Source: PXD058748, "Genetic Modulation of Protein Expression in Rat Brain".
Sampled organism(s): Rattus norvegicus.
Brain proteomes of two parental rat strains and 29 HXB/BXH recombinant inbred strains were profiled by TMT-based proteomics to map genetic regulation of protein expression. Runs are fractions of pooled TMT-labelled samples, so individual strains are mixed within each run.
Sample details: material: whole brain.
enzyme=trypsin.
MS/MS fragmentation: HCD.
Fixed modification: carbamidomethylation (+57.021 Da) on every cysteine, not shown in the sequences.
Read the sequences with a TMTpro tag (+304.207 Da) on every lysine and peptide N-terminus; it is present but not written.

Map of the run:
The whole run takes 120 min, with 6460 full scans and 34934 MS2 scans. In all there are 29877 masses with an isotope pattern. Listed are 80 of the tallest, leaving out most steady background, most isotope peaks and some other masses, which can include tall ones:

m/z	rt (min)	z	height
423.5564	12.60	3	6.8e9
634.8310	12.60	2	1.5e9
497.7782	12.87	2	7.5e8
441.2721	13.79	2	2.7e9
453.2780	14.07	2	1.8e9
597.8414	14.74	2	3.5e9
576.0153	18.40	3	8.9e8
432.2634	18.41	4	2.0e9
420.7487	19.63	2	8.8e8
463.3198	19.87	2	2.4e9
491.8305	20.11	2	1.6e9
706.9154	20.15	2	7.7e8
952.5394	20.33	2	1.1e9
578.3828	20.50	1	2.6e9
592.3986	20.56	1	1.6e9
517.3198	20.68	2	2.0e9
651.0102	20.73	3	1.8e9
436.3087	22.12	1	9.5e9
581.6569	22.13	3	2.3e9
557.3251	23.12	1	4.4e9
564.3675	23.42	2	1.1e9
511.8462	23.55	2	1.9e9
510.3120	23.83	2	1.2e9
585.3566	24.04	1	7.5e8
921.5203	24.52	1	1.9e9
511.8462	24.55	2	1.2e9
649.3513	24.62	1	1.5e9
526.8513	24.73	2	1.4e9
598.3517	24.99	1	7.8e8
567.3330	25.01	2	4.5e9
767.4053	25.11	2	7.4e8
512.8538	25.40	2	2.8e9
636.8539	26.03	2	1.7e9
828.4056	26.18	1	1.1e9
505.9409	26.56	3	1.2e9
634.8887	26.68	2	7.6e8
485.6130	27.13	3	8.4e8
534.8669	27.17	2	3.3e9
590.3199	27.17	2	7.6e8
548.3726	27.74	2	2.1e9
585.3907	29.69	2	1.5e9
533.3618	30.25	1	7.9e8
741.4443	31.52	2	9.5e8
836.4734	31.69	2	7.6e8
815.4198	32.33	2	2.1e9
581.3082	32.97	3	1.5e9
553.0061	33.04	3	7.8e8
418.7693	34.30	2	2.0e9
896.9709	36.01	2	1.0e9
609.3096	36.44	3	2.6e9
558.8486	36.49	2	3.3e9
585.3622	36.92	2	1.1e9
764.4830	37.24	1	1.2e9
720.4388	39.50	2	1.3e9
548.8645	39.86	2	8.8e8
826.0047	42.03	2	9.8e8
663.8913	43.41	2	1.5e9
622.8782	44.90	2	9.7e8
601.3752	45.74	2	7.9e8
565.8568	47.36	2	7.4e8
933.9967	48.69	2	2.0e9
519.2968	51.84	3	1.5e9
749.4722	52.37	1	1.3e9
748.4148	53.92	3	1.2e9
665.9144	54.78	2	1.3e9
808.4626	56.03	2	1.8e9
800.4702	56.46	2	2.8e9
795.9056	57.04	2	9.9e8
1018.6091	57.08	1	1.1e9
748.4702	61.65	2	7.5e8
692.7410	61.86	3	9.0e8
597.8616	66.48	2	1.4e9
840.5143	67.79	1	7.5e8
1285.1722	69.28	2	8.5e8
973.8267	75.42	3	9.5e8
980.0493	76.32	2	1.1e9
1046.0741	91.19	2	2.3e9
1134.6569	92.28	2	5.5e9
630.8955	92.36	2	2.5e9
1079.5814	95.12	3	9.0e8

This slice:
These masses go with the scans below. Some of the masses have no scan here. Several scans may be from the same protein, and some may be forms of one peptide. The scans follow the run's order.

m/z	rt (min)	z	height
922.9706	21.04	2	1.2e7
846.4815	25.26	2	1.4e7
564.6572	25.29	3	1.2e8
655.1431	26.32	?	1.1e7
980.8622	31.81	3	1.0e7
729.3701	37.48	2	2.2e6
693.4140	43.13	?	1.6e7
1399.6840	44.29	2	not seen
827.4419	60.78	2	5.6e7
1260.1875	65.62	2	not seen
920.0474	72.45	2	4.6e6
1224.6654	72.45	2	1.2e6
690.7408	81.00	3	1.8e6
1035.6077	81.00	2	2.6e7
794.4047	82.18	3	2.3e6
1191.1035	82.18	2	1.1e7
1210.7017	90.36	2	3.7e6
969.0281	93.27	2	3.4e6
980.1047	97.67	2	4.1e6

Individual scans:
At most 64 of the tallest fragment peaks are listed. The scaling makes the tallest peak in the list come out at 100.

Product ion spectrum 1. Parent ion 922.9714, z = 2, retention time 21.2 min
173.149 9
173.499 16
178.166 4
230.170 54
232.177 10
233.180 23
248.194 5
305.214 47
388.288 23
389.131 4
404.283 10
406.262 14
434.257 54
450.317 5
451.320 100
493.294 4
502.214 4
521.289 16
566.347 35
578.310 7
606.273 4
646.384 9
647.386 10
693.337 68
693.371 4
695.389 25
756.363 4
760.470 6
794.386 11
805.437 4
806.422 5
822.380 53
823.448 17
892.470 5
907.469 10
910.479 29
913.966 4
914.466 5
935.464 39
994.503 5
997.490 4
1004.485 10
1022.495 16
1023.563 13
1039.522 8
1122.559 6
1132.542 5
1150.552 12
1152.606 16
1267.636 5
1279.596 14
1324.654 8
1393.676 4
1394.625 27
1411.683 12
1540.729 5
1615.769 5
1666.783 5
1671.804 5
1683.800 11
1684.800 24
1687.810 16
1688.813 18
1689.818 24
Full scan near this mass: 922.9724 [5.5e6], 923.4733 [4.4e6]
Interpretation: ESGDELSQEDK
P(correct): 0.99
Assignments:
| m/z | ion |
|---|---|
| 451.320 | y1 |
| 566.347 | y2 |
| 695.389 | y3 |
| 823.448 | y4 |
| 910.479 | y5 |
| 1023.563 | y6 |
| 1152.606 | y7 |
| 1267.636 | y8 |
| 1324.654 | y9 |
| 1411.683 | y10 |
| 434.257 | b1 |
| 521.289 | b2 |
| 578.310 | b3 |
| 693.337 | b4 |
| 822.380 | b5 |
| 935.464 | b6 |
| 1022.495 | b7 |
| 1150.552 | b8 |
| 1279.596 | b9 |
| 1394.625 | b10 |
| 805.437 | y4-H2O |
| 806.422 | y4-NH3 |
| 892.470 | y5-H2O |
| 1393.676 | y10-H2O |
| 1004.485 | b7-H2O |
| 1132.542 | b8-H2O |
| 406.262 | a1 |
| 493.294 | a2 |
| 794.386 | a5 |
| 907.469 | a6 |
| 994.503 | a7 |
| 1122.559 | a8 |
| 913.966 | p-H2O++ |
| 914.466 | p-NH3++ |
| 389.131 | int SGDE |
| 305.214 | cleaved tag |

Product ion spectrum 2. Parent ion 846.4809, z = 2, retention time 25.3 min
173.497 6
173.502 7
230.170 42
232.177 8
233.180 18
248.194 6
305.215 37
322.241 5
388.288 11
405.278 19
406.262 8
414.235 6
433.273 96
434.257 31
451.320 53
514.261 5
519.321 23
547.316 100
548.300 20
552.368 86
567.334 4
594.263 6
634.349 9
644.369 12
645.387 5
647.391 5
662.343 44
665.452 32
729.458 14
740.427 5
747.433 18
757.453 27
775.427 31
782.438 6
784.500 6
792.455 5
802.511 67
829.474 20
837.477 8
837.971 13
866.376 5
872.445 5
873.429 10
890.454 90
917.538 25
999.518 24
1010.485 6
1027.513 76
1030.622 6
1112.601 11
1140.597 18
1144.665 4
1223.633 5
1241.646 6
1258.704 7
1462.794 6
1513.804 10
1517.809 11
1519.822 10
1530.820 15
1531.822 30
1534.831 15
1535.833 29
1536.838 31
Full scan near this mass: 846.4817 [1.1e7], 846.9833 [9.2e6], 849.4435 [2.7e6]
Interpretation: ENNIDHITK
P(correct): 0.99
Assignments:
| m/z | ion |
|---|---|
| 451.320 | y1 |
| 552.368 | y2 |
| 665.452 | y3 |
| 802.511 | y4 |
| 917.538 | y5 |
| 1030.622 | y6 |
| 1144.665 | y7 |
| 1258.704 | y8 |
| 434.257 | b1 |
| 548.300 | b2 |
| 662.343 | b3 |
| 775.427 | b4 |
| 890.454 | b5 |
| 1027.513 | b6 |
| 514.261 | b6++ |
| 1140.597 | b7 |
| 1241.646 | b8 |
| 784.500 | y4-H2O |
| 872.445 | b5-H2O |
| 873.429 | b5-NH3 |
| 1010.485 | b6-NH3 |
| 1223.633 | b8-H2O |
| 406.262 | a1 |
| 634.349 | a3 |
| 747.433 | a4 |
| 999.518 | a6 |
| 1112.601 | a7 |
| 837.477 | p-H2O++ |
| 837.971 | p-NH3++ |
| 305.215 | cleaved tag |

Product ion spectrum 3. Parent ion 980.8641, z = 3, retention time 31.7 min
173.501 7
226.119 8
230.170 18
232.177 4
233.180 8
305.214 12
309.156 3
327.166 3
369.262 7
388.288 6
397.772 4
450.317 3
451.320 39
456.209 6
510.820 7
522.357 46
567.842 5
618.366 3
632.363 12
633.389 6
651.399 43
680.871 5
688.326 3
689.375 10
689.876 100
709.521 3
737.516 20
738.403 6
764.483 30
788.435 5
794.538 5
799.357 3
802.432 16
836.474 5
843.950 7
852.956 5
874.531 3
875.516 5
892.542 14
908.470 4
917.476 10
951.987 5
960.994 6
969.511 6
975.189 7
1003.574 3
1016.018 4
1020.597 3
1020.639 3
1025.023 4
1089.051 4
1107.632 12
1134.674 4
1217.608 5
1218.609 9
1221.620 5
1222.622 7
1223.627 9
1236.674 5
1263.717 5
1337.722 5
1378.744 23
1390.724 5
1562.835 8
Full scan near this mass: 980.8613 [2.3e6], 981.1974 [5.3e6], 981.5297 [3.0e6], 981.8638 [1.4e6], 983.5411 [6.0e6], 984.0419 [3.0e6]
Interpretation: KGPENEDPQTESQQLEAK
P(correct): 0.99
Assignments:
| m/z | ion |
|---|---|
| 451.320 | y1 |
| 522.357 | y2 |
| 651.399 | y3 |
| 764.483 | y4 |
| 892.542 | y5 |
| 1020.597 | y6 |
| 1107.632 | y7 |
| 1236.674 | y8 |
| 1337.722 | y9 |
| 1562.835 | y11 |
| 737.516 | b1 |
| 369.262 | b1++ |
| 794.538 | b2 |
| 397.772 | b2++ |
| 1020.639 | b4 |
| 510.820 | b4++ |
| 1134.674 | b5 |
| 567.842 | b5++ |
| 1263.717 | b6 |
| 632.363 | b6++ |
| 1378.744 | b7 |
| 689.876 | b7++ |
| 738.403 | b8++ |
| 802.432 | b9++ |
| 852.956 | b10++ |
| 917.476 | b11++ |
| 960.994 | b12++ |
| 1025.023 | b13++ |
| 1089.051 | b14++ |
| 633.389 | y3-H2O |
| 874.531 | y5-H2O |
| 875.516 | y5-NH3 |
| 1003.574 | y6-NH3 |
| 680.871 | b7-H2O++ |
| 843.950 | b10-H2O++ |
| 908.470 | b11-H2O++ |
| 951.987 | b12-H2O++ |
| 1016.018 | b13-H2O++ |
| 709.521 | a1 |
| 975.189 | p-NH3+++ |
| 226.119 | int PQ |
| 309.156 | int PQT-H2O |
| 327.166 | int PQT |
| 456.209 | int PQTE |
| 305.214 | cleaved tag |

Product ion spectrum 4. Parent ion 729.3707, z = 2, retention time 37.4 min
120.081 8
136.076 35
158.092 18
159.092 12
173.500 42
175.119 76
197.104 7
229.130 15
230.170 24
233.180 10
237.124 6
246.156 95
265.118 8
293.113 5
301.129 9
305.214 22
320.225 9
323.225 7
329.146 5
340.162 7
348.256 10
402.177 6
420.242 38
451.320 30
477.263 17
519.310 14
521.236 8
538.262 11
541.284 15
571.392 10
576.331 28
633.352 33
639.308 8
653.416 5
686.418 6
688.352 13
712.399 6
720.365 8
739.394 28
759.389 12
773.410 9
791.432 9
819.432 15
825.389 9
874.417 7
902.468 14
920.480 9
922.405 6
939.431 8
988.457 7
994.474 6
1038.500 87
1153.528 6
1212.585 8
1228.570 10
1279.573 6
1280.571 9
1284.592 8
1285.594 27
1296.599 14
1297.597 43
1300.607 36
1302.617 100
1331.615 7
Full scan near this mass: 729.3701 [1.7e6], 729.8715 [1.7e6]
Interpretation: DVNWTYEAR
P(correct): 0.99
Assignments:
| m/z | ion |
|---|---|
| 175.119 | y1 |
| 246.156 | y2 |
| 538.262 | y4 |
| 639.308 | y5 |
| 825.389 | y6 |
| 939.431 | y7 |
| 1038.500 | y8 |
| 420.242 | b1 |
| 519.310 | b2 |
| 633.352 | b3 |
| 819.432 | b4 |
| 920.480 | b5 |
| 1212.585 | b7 |
| 158.092 | y1-NH3 |
| 229.130 | y2-NH3 |
| 521.236 | y4-NH3 |
| 922.405 | y7-NH3 |
| 902.468 | b5-H2O |
| 791.432 | a4 |
| 720.365 | p-H2O++ |
| 237.124 | int TY-CO |
| 265.118 | int TY |
| 293.113 | int YE |
| 301.129 | int NW |
| 402.177 | int NWT |
| 136.076 | imm. Y |
| 159.092 | imm. W |
| 305.214 | cleaved tag |

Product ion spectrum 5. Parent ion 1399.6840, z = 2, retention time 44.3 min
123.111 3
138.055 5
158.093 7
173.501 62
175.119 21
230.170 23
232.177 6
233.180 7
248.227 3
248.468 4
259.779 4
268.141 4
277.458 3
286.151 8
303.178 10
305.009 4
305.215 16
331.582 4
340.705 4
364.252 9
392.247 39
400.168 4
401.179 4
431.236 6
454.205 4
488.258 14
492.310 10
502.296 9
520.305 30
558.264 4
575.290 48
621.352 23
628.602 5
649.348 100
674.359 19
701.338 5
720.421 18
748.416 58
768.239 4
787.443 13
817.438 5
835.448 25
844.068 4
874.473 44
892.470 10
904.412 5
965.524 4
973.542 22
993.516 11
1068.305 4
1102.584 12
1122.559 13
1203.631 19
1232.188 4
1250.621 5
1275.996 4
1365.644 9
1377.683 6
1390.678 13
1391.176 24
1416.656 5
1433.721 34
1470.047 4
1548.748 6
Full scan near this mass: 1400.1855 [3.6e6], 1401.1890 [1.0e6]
Interpretation: SQEVSGTEQDTETEVSLVSGQQR
P(correct): 0.99
Assignments:
| m/z | ion |
|---|---|
| 175.119 | y1 |
| 303.178 | y2 |
| 431.236 | y3 |
| 488.258 | y4 |
| 575.290 | y5 |
| 674.359 | y6 |
| 787.443 | y7 |
| 874.473 | y8 |
| 973.542 | y9 |
| 1102.584 | y10 |
| 1203.631 | y11 |
| 1433.721 | y13 |
| 1548.748 | y14 |
| 392.247 | b1 |
| 520.305 | b2 |
| 649.348 | b3 |
| 748.416 | b4 |
| 835.448 | b5 |
| 892.470 | b6 |
| 993.516 | b7 |
| 1122.559 | b8 |
| 1250.621 | b9 |
| 1365.644 | b10 |
| 158.093 | y1-NH3 |
| 286.151 | y2-NH3 |
| 558.264 | y5-NH3 |
| 502.296 | b2-H2O |
| 817.438 | b5-H2O |
| 364.252 | a1 |
| 492.310 | a2 |
| 621.352 | a3 |
| 720.421 | a4 |
| 965.524 | a7 |
| 1390.678 | p-H2O++ |
| 1391.176 | p-NH3++ |
| 401.179 | int SGQQ |
| 305.215 | cleaved tag |

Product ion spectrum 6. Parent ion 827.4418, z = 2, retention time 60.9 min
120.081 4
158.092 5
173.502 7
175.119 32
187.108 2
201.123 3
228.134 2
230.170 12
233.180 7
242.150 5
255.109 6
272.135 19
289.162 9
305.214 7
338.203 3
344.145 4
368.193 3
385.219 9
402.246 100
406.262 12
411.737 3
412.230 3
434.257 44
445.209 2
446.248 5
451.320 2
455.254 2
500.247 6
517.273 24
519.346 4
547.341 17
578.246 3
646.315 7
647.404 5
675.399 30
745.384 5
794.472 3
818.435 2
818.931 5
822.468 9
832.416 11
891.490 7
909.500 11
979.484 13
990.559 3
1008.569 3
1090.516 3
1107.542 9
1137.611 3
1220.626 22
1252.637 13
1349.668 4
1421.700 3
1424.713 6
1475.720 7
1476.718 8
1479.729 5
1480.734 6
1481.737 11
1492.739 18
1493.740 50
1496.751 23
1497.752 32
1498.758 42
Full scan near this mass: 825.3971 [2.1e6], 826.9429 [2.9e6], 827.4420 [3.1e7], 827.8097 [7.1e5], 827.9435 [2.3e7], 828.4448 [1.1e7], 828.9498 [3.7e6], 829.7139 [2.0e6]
Interpretation: ELQFSVEDINR
P(correct): 0.99
Assignments:
| m/z | ion |
|---|---|
| 175.119 | y1 |
| 289.162 | y2 |
| 402.246 | y3 |
| 517.273 | y4 |
| 646.315 | y5 |
| 745.384 | y6 |
| 832.416 | y7 |
| 979.484 | y8 |
| 1107.542 | y9 |
| 1220.626 | y10 |
| 434.257 | b1 |
| 547.341 | b2 |
| 675.399 | b3 |
| 822.468 | b4 |
| 909.500 | b5 |
| 1008.569 | b6 |
| 1137.611 | b7 |
| 1252.637 | b8 |
| 158.092 | y1-NH3 |
| 272.135 | y2-NH3 |
| 385.219 | y3-NH3 |
| 500.247 | y4-NH3 |
| 1090.516 | y9-NH3 |
| 891.490 | b5-H2O |
| 990.559 | b6-H2O |
| 406.262 | a1 |
| 519.346 | a2 |
| 647.404 | a3 |
| 794.472 | a4 |
| 818.435 | p-H2O++ |
| 818.931 | p-NH3++ |
| 187.108 | int SV |
| 228.134 | int IN |
| 242.150 | int LQ |
| 344.145 | int VED |
| 120.081 | imm. F |
| 305.214 | cleaved tag |

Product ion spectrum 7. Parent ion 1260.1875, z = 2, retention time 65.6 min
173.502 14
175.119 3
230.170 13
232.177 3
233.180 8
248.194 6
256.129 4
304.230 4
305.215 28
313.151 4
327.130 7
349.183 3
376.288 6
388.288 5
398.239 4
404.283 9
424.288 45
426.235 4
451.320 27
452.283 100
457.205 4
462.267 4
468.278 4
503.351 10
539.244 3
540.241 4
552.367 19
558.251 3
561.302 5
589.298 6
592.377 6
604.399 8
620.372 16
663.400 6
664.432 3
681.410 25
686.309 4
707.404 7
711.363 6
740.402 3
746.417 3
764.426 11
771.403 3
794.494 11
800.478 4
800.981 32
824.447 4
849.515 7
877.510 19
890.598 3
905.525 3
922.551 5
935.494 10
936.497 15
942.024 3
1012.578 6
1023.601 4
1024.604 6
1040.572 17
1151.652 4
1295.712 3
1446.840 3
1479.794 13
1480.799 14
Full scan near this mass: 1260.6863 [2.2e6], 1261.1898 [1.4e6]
Interpretation: FPASGLYPSGSQTQIETK
P(correct): 0.99
Assignments:
| m/z | ion |
|---|---|
| 451.320 | y1 |
| 552.367 | y2 |
| 681.410 | y3 |
| 794.494 | y4 |
| 922.551 | y5 |
| 1023.601 | y6 |
| 1151.652 | y7 |
| 1295.712 | y9 |
| 1479.794 | y11 |
| 740.402 | y11++ |
| 452.283 | b1 |
| 620.372 | b3 |
| 707.404 | b4 |
| 764.426 | b5 |
| 877.510 | b6 |
| 1040.572 | b7 |
| 663.400 | y3-H2O |
| 905.525 | y5-NH3 |
| 746.417 | b5-H2O |
| 424.288 | a1 |
| 592.377 | a3 |
| 849.515 | a6 |
| 1012.578 | a7 |
| 256.129 | int PAS |
| 313.151 | int PASG |
| 426.235 | int PASGL |
| 457.205 | int PSGSQ |
| 558.251 | int PSGSQT |
| 589.298 | int PASGLY |
| 305.215 | cleaved tag |
| 1480.799 | y11 13C |

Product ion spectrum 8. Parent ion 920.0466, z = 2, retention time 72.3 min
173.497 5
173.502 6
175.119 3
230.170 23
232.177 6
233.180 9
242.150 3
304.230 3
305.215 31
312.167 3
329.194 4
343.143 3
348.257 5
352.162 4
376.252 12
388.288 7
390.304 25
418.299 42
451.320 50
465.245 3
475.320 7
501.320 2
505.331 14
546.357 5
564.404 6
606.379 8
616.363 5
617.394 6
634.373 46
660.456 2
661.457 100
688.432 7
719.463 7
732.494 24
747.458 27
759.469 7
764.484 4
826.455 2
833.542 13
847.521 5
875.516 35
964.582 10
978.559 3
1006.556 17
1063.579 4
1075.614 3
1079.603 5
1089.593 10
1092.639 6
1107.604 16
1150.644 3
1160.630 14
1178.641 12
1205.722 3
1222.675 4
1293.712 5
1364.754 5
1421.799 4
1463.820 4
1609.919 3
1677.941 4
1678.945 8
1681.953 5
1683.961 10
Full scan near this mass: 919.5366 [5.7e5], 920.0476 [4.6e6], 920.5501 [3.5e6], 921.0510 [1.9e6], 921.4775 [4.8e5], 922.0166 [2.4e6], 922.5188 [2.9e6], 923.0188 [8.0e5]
Interpretation: ISEIQMTAPLK
P(correct): 0.99
Assignments:
| m/z | ion |
|---|---|
| 451.320 | y1 |
| 564.404 | y2 |
| 661.457 | y3 |
| 732.494 | y4 |
| 833.542 | y5 |
| 964.582 | y6 |
| 1092.639 | y7 |
| 1205.722 | y8 |
| 1421.799 | y10 |
| 418.299 | b1 |
| 505.331 | b2 |
| 634.373 | b3 |
| 747.458 | b4 |
| 875.516 | b5 |
| 1006.556 | b6 |
| 1107.604 | b7 |
| 1178.641 | b8 |
| 1075.614 | y7-NH3 |
| 616.363 | b3-H2O |
| 1089.593 | b7-H2O |
| 1160.630 | b8-H2O |
| 390.304 | a1 |
| 606.379 | a3 |
| 719.463 | a4 |
| 847.521 | a5 |
| 978.559 | a6 |
| 1079.603 | a7 |
| 1150.644 | a8 |
| 242.150 | int IQ |
| 305.215 | cleaved tag |

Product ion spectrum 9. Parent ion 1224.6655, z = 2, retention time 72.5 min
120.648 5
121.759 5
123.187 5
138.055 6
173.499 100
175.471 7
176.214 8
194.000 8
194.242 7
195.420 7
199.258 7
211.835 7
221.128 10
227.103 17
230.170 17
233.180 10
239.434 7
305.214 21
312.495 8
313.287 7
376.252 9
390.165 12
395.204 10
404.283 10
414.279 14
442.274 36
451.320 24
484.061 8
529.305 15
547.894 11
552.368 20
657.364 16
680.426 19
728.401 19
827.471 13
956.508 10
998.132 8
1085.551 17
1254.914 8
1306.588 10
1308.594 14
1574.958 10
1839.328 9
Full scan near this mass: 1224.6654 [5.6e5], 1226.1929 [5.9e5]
Interpretation: HSQAVEELAEQLEQTK
P(correct): 0.99
Assignments:
| m/z | ion |
|---|---|
| 451.320 | y1 |
| 552.368 | y2 |
| 680.426 | y3 |
| 442.274 | b1 |
| 529.305 | b2 |
| 657.364 | b3 |
| 728.401 | b4 |
| 827.471 | b5 |
| 956.508 | b6 |
| 1085.551 | b7 |
| 414.279 | a1 |
| 305.214 | cleaved tag |

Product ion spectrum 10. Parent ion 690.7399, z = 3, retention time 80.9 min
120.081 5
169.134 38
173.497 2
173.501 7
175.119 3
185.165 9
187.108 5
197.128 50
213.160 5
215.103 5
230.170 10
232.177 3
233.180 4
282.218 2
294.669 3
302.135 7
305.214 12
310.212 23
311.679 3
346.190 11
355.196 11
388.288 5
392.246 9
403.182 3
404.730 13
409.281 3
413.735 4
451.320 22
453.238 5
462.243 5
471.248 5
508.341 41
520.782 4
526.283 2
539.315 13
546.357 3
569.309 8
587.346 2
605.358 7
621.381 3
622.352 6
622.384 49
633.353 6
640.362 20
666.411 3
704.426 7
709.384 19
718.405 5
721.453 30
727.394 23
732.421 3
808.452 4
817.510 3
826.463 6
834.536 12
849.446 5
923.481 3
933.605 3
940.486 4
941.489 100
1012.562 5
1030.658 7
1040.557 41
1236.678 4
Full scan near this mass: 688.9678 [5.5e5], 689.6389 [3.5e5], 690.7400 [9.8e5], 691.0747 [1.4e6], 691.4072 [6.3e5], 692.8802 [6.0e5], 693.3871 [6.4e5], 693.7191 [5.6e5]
Interpretation: SFTSVDVPVIVNGK
P(correct): 0.99
Assignments:
| m/z | ion |
|---|---|
| 451.320 | y1 |
| 508.341 | y2 |
| 622.384 | y3 |
| 721.453 | y4 |
| 834.536 | y5 |
| 933.605 | y6 |
| 1030.658 | y7 |
| 392.246 | b1 |
| 539.315 | b2 |
| 640.362 | b3 |
| 727.394 | b4 |
| 826.463 | b5 |
| 941.489 | b6 |
| 1040.557 | b7 |
| 1236.678 | b9 |
| 605.358 | y3-NH3 |
| 704.426 | y4-NH3 |
| 817.510 | y5-NH3 |
| 622.352 | b3-H2O |
| 709.384 | b4-H2O |
| 808.452 | b5-H2O |
| 923.481 | b6-H2O |
| 1012.562 | a7 |
| 169.134 | int VP-CO |
| 185.165 | int VI-CO |
| 187.108 | int SV |
| 197.128 | int VP |
| 213.160 | int VI |
| 215.103 | int VD |
| 302.135 | int SVD |
| 310.212 | int PVI |
| 403.182 | int TSVD |
| 409.281 | int VPVI |
| 120.081 | imm. F |
| 305.214 | cleaved tag |

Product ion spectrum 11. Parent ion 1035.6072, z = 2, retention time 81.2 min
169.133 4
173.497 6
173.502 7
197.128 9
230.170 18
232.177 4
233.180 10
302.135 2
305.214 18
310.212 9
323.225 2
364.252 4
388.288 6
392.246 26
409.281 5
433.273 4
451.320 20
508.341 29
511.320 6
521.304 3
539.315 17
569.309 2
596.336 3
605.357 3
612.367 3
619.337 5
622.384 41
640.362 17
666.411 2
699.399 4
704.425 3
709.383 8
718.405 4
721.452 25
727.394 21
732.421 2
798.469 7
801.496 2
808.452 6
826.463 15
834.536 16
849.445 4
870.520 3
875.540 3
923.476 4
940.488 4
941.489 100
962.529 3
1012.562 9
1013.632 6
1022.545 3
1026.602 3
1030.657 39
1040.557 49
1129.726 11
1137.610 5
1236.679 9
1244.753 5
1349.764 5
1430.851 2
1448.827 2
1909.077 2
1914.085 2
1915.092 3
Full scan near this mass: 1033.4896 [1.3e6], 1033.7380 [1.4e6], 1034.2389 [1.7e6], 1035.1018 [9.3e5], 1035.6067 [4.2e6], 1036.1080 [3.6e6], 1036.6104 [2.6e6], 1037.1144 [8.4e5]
The same neutral mass as scan 10, in a different charge state and at about the same time. Shared peaks include scan 10's b7, b9, y1, y2, y3, y4, y5 and y7.
Interpretation: SFTSVDVPVIVNGK
P(correct): 0.99
Assignments:
| m/z | ion |
|---|---|
| 451.320 | y1 |
| 508.341 | y2 |
| 622.384 | y3 |
| 721.452 | y4 |
| 834.536 | y5 |
| 1030.657 | y7 |
| 1129.726 | y8 |
| 1244.753 | y9 |
| 1430.851 | y11 |
| 392.246 | b1 |
| 539.315 | b2 |
| 640.362 | b3 |
| 727.394 | b4 |
| 826.463 | b5 |
| 941.489 | b6 |
| 1040.557 | b7 |
| 1137.610 | b8 |
| 1236.679 | b9 |
| 1349.764 | b10 |
| 1448.827 | b11 |
| 605.357 | y3-NH3 |
| 704.425 | y4-NH3 |
| 1013.632 | y7-NH3 |
| 521.304 | b2-H2O |
| 709.383 | b4-H2O |
| 808.452 | b5-H2O |
| 923.476 | b6-H2O |
| 1022.545 | b7-H2O |
| 364.252 | a1 |
| 511.320 | a2 |
| 612.367 | a3 |
| 699.399 | a4 |
| 798.469 | a5 |
| 1012.562 | a7 |
| 1026.602 | p-H2O++ |
| 169.133 | int VP-CO |
| 197.128 | int VP |
| 302.135 | int SVD |
| 310.212 | int PVI |
| 409.281 | int VPVI |
| 305.214 | cleaved tag |

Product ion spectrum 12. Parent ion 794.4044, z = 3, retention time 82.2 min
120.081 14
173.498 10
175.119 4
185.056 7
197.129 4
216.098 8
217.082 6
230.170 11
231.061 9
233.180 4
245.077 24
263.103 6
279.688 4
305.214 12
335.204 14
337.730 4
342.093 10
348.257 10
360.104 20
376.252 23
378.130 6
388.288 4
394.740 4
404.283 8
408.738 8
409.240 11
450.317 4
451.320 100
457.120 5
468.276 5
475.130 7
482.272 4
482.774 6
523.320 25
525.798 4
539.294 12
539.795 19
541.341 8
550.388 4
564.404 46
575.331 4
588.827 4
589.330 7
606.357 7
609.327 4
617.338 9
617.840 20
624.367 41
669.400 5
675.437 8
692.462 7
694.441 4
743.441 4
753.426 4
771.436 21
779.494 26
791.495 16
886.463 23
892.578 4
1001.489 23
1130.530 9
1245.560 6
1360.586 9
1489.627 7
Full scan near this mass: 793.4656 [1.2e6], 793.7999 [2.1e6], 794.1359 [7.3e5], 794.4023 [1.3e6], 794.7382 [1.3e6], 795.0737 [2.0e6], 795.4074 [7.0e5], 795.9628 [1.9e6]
Interpretation: AFTFDDEDDELSQLK
P(correct): 0.99
Assignments:
| m/z | ion |
|---|---|
| 451.320 | y1 |
| 564.404 | y2 |
| 692.462 | y3 |
| 779.494 | y4 |
| 892.578 | y5 |
| 376.252 | b1 |
| 523.320 | b2 |
| 624.367 | b3 |
| 771.436 | b4 |
| 886.463 | b5 |
| 1001.489 | b6 |
| 1130.530 | b7 |
| 1245.560 | b8 |
| 1360.586 | b9 |
| 1489.627 | b10 |
| 675.437 | y3-NH3 |
| 617.338 | y8-H2O++ |
| 606.357 | b3-H2O |
| 753.426 | b4-H2O |
| 348.257 | a1 |
| 743.441 | a4 |
| 216.098 | int SQ |
| 217.082 | int DE-CO |
| 231.061 | int DD |
| 245.077 | int DE |
| 263.103 | int FD |
| 342.093 | int DDE-H2O |
| 360.104 | int DDE |
| 378.130 | int FDD |
| 475.130 | int DDED |
| 120.081 | imm. F |
| 305.214 | cleaved tag |

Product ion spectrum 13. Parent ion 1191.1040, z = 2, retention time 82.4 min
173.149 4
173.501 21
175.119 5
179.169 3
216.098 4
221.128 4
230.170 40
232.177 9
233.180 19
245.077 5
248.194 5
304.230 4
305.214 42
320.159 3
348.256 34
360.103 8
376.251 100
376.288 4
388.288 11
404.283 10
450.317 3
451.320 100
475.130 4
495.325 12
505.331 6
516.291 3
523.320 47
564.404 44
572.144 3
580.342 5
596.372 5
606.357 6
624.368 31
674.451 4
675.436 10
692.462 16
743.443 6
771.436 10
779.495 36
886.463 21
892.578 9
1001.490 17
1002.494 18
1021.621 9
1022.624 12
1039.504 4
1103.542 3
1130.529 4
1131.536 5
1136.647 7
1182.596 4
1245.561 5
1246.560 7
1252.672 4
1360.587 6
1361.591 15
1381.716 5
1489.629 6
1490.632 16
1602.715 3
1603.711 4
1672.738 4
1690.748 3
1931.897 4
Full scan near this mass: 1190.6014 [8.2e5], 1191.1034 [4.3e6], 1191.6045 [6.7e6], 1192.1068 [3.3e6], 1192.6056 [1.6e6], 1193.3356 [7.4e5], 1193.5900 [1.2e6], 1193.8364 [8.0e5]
Same neutral mass as scan 12, in a different charge state and at about the same time. The peaks in common include scan 12's b8, b9, b10, y1, y2, y3, y4 and y5.
Interpretation: AFTFDDEDDELSQLK
P(correct): 0.99
Assignments:
| m/z | ion |
|---|---|
| 451.320 | y1 |
| 564.404 | y2 |
| 692.462 | y3 |
| 779.495 | y4 |
| 892.578 | y5 |
| 1021.621 | y6 |
| 1136.647 | y7 |
| 376.251 | b1 |
| 523.320 | b2 |
| 624.368 | b3 |
| 771.436 | b4 |
| 886.463 | b5 |
| 1001.490 | b6 |
| 1130.529 | b7 |
| 1245.561 | b8 |
| 1360.587 | b9 |
| 1489.629 | b10 |
| 1602.715 | b11 |
| 674.451 | y3-H2O |
| 675.436 | y3-NH3 |
| 606.357 | b3-H2O |
| 348.256 | a1 |
| 495.325 | a2 |
| 596.372 | a3 |
| 743.443 | a4 |
| 1182.596 | p-NH3++ |
| 216.098 | int SQ |
| 245.077 | int DE |
| 360.103 | int DDE |
| 475.130 | int DDED |
| 305.214 | cleaved tag |
| 1002.494 | b6 13C |
| 1022.624 | y6 13C |
| 1131.536 | b7 13C |
| 1246.560 | b8 13C |
| 1603.711 | b11 13C |

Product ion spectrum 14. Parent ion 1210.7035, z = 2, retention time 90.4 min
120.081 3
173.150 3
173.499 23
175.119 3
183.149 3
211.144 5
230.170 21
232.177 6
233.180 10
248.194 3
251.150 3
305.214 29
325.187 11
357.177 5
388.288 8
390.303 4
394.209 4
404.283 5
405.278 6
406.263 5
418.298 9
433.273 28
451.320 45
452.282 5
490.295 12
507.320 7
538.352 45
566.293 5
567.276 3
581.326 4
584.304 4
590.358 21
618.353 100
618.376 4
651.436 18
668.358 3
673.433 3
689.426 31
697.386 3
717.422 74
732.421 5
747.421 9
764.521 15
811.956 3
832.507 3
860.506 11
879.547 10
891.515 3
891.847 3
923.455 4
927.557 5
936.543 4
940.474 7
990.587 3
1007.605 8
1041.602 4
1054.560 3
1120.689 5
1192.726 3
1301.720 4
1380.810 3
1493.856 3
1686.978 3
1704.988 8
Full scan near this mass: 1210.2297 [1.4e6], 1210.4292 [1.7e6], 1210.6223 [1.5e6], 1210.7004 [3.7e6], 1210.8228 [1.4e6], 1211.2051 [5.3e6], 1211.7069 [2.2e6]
Interpretation: QGQVPLNSTALQDLISK
P(correct): 0.99
Assignments:
| m/z | ion |
|---|---|
| 451.320 | y1 |
| 538.352 | y2 |
| 651.436 | y3 |
| 764.521 | y4 |
| 879.547 | y5 |
| 1007.605 | y6 |
| 1120.689 | y7 |
| 1493.856 | y11 |
| 433.273 | b1 |
| 490.295 | b2 |
| 618.353 | b3 |
| 717.422 | b4 |
| 927.557 | b6 |
| 1041.602 | b7 |
| 990.587 | y6-NH3 |
| 405.278 | a1 |
| 590.358 | a3 |
| 689.426 | a4 |
| 183.149 | int PL-CO |
| 211.144 | int PL |
| 325.187 | int QVP |
| 357.177 | int LQD |
| 584.304 | int PLNSTA |
| 305.214 | cleaved tag |

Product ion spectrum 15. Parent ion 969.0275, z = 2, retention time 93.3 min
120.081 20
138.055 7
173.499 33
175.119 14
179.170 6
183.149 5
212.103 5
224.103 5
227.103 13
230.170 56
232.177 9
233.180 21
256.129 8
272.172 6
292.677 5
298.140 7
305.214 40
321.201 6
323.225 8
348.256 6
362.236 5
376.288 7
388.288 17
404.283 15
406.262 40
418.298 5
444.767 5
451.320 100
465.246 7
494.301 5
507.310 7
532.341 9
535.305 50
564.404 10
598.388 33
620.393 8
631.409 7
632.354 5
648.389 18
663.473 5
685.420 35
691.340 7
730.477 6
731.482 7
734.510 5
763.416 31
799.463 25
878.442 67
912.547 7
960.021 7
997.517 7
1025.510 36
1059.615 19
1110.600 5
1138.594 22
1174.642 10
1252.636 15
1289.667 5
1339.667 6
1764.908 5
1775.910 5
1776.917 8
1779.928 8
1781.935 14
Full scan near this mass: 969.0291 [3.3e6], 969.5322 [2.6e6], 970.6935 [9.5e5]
Interpretation: TEIDDFLNSFK
P(correct): 0.99
Assignments:
| m/z | ion |
|---|---|
| 451.320 | y1 |
| 598.388 | y2 |
| 685.420 | y3 |
| 799.463 | y4 |
| 912.547 | y5 |
| 1059.615 | y6 |
| 1174.642 | y7 |
| 1289.667 | y8 |
| 406.262 | b1 |
| 535.305 | b2 |
| 648.389 | b3 |
| 763.416 | b4 |
| 878.442 | b5 |
| 1025.510 | b6 |
| 1138.594 | b7 |
| 1252.636 | b8 |
| 1339.667 | b9 |
| 507.310 | a2 |
| 620.393 | a3 |
| 997.517 | a6 |
| 1110.600 | a7 |
| 960.021 | p-H2O++ |
| 120.081 | imm. F |
| 305.214 | cleaved tag |

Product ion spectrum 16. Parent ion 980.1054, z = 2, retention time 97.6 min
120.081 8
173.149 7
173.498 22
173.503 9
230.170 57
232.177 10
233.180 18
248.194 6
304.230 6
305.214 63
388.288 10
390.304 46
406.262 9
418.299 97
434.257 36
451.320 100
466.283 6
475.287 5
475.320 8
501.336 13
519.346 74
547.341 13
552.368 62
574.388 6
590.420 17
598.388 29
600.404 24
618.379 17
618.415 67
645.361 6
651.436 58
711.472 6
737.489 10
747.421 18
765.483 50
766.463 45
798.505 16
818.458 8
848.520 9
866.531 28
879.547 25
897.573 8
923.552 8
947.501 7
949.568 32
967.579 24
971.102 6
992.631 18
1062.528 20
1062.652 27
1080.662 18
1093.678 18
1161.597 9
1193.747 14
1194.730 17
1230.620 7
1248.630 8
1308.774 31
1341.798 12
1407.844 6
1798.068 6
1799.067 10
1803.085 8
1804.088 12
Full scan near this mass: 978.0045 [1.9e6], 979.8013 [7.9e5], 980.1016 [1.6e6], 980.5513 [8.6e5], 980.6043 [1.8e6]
Interpretation: LTVFTTLIDVTK
P(correct): 0.99
Assignments:
| m/z | ion |
|---|---|
| 451.320 | y1 |
| 552.368 | y2 |
| 651.436 | y3 |
| 766.463 | y4 |
| 879.547 | y5 |
| 992.631 | y6 |
| 1093.678 | y7 |
| 547.341 | y7++ |
| 1194.730 | y8 |
| 1341.798 | y9 |
| 418.299 | b1 |
| 519.346 | b2 |
| 618.415 | b3 |
| 765.483 | b4 |
| 866.531 | b5 |
| 967.579 | b6 |
| 1080.662 | b7 |
| 1193.747 | b8 |
| 1308.774 | b9 |
| 1407.844 | b10 |
| 501.336 | b2-H2O |
| 600.404 | b3-H2O |
| 848.520 | b5-H2O |
| 949.568 | b6-H2O |
| 1062.652 | b7-H2O |
| 390.304 | a1 |
| 590.420 | a3 |
| 737.489 | a4 |
| 971.102 | p-H2O++ |
| 120.081 | imm. F |
| 305.214 | cleaved tag |
Likely co-fragmented peptide: ELAEAEDVSIFK/2 at m/z 980.05, with y2 598.388, b3 618.379, y3 711.472, b4 747.421, y4 798.505, b5 818.458, y5 897.573, b6 947.501, b7 1062.528, b8 1161.597, b9 1248.630

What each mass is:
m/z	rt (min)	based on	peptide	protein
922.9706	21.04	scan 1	ESGDELSQEDK	Dst
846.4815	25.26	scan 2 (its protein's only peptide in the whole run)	ENNIDHITK	Acbd6 (rests on one peptide)
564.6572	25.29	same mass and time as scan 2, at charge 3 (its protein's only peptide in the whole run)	ENNIDHITK	Acbd6 (rests on one peptide)
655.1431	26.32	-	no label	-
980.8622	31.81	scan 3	KGPENEDPQTESQQLEAK	Bag3
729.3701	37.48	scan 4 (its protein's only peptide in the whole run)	DVNWTYEAR	F3 (rests on one peptide)
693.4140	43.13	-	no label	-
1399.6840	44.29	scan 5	SQEVSGTEQDTETEVSLVSGQQR	Ank1
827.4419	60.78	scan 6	ELQFSVEDINR	Ank1
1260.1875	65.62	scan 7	FPASGLYPSGSQTQIETK	Dst
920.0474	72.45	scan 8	ISEIQMTAPLK	Dst
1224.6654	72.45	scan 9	HSQAVEELAEQLEQTK	Myh9
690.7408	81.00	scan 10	SFTSVDVPVIVNGK	Add3
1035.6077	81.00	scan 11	SFTSVDVPVIVNGK	Add3
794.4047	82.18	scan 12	AFTFDDEDDELSQLK	Vipas39
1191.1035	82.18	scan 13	AFTFDDEDDELSQLK	Vipas39
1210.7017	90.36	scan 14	QGQVPLNSTALQDLISK	Dst
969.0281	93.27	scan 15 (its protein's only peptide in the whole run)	TEIDDFLNSFK	Vps37a (rests on one peptide)
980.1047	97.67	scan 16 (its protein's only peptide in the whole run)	LTVFTTLIDVTK	Asah1 (rests on one peptide)

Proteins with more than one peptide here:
- Scans 1, 7, 8 and 14: 4 peptides of Dystonin (Dst, A0A8I5ZQD4). These scans cover residues 838-848, 3801-3811, 4276-4292 and 7217-7234 of its 7701 residues.
- Scans 5 and 6: 2 peptides of Ankyrin 1 (Ank1, A0A8I6GAS7). These scans cover residues 1428-1438 and 1653-1675 of its 1895 residues.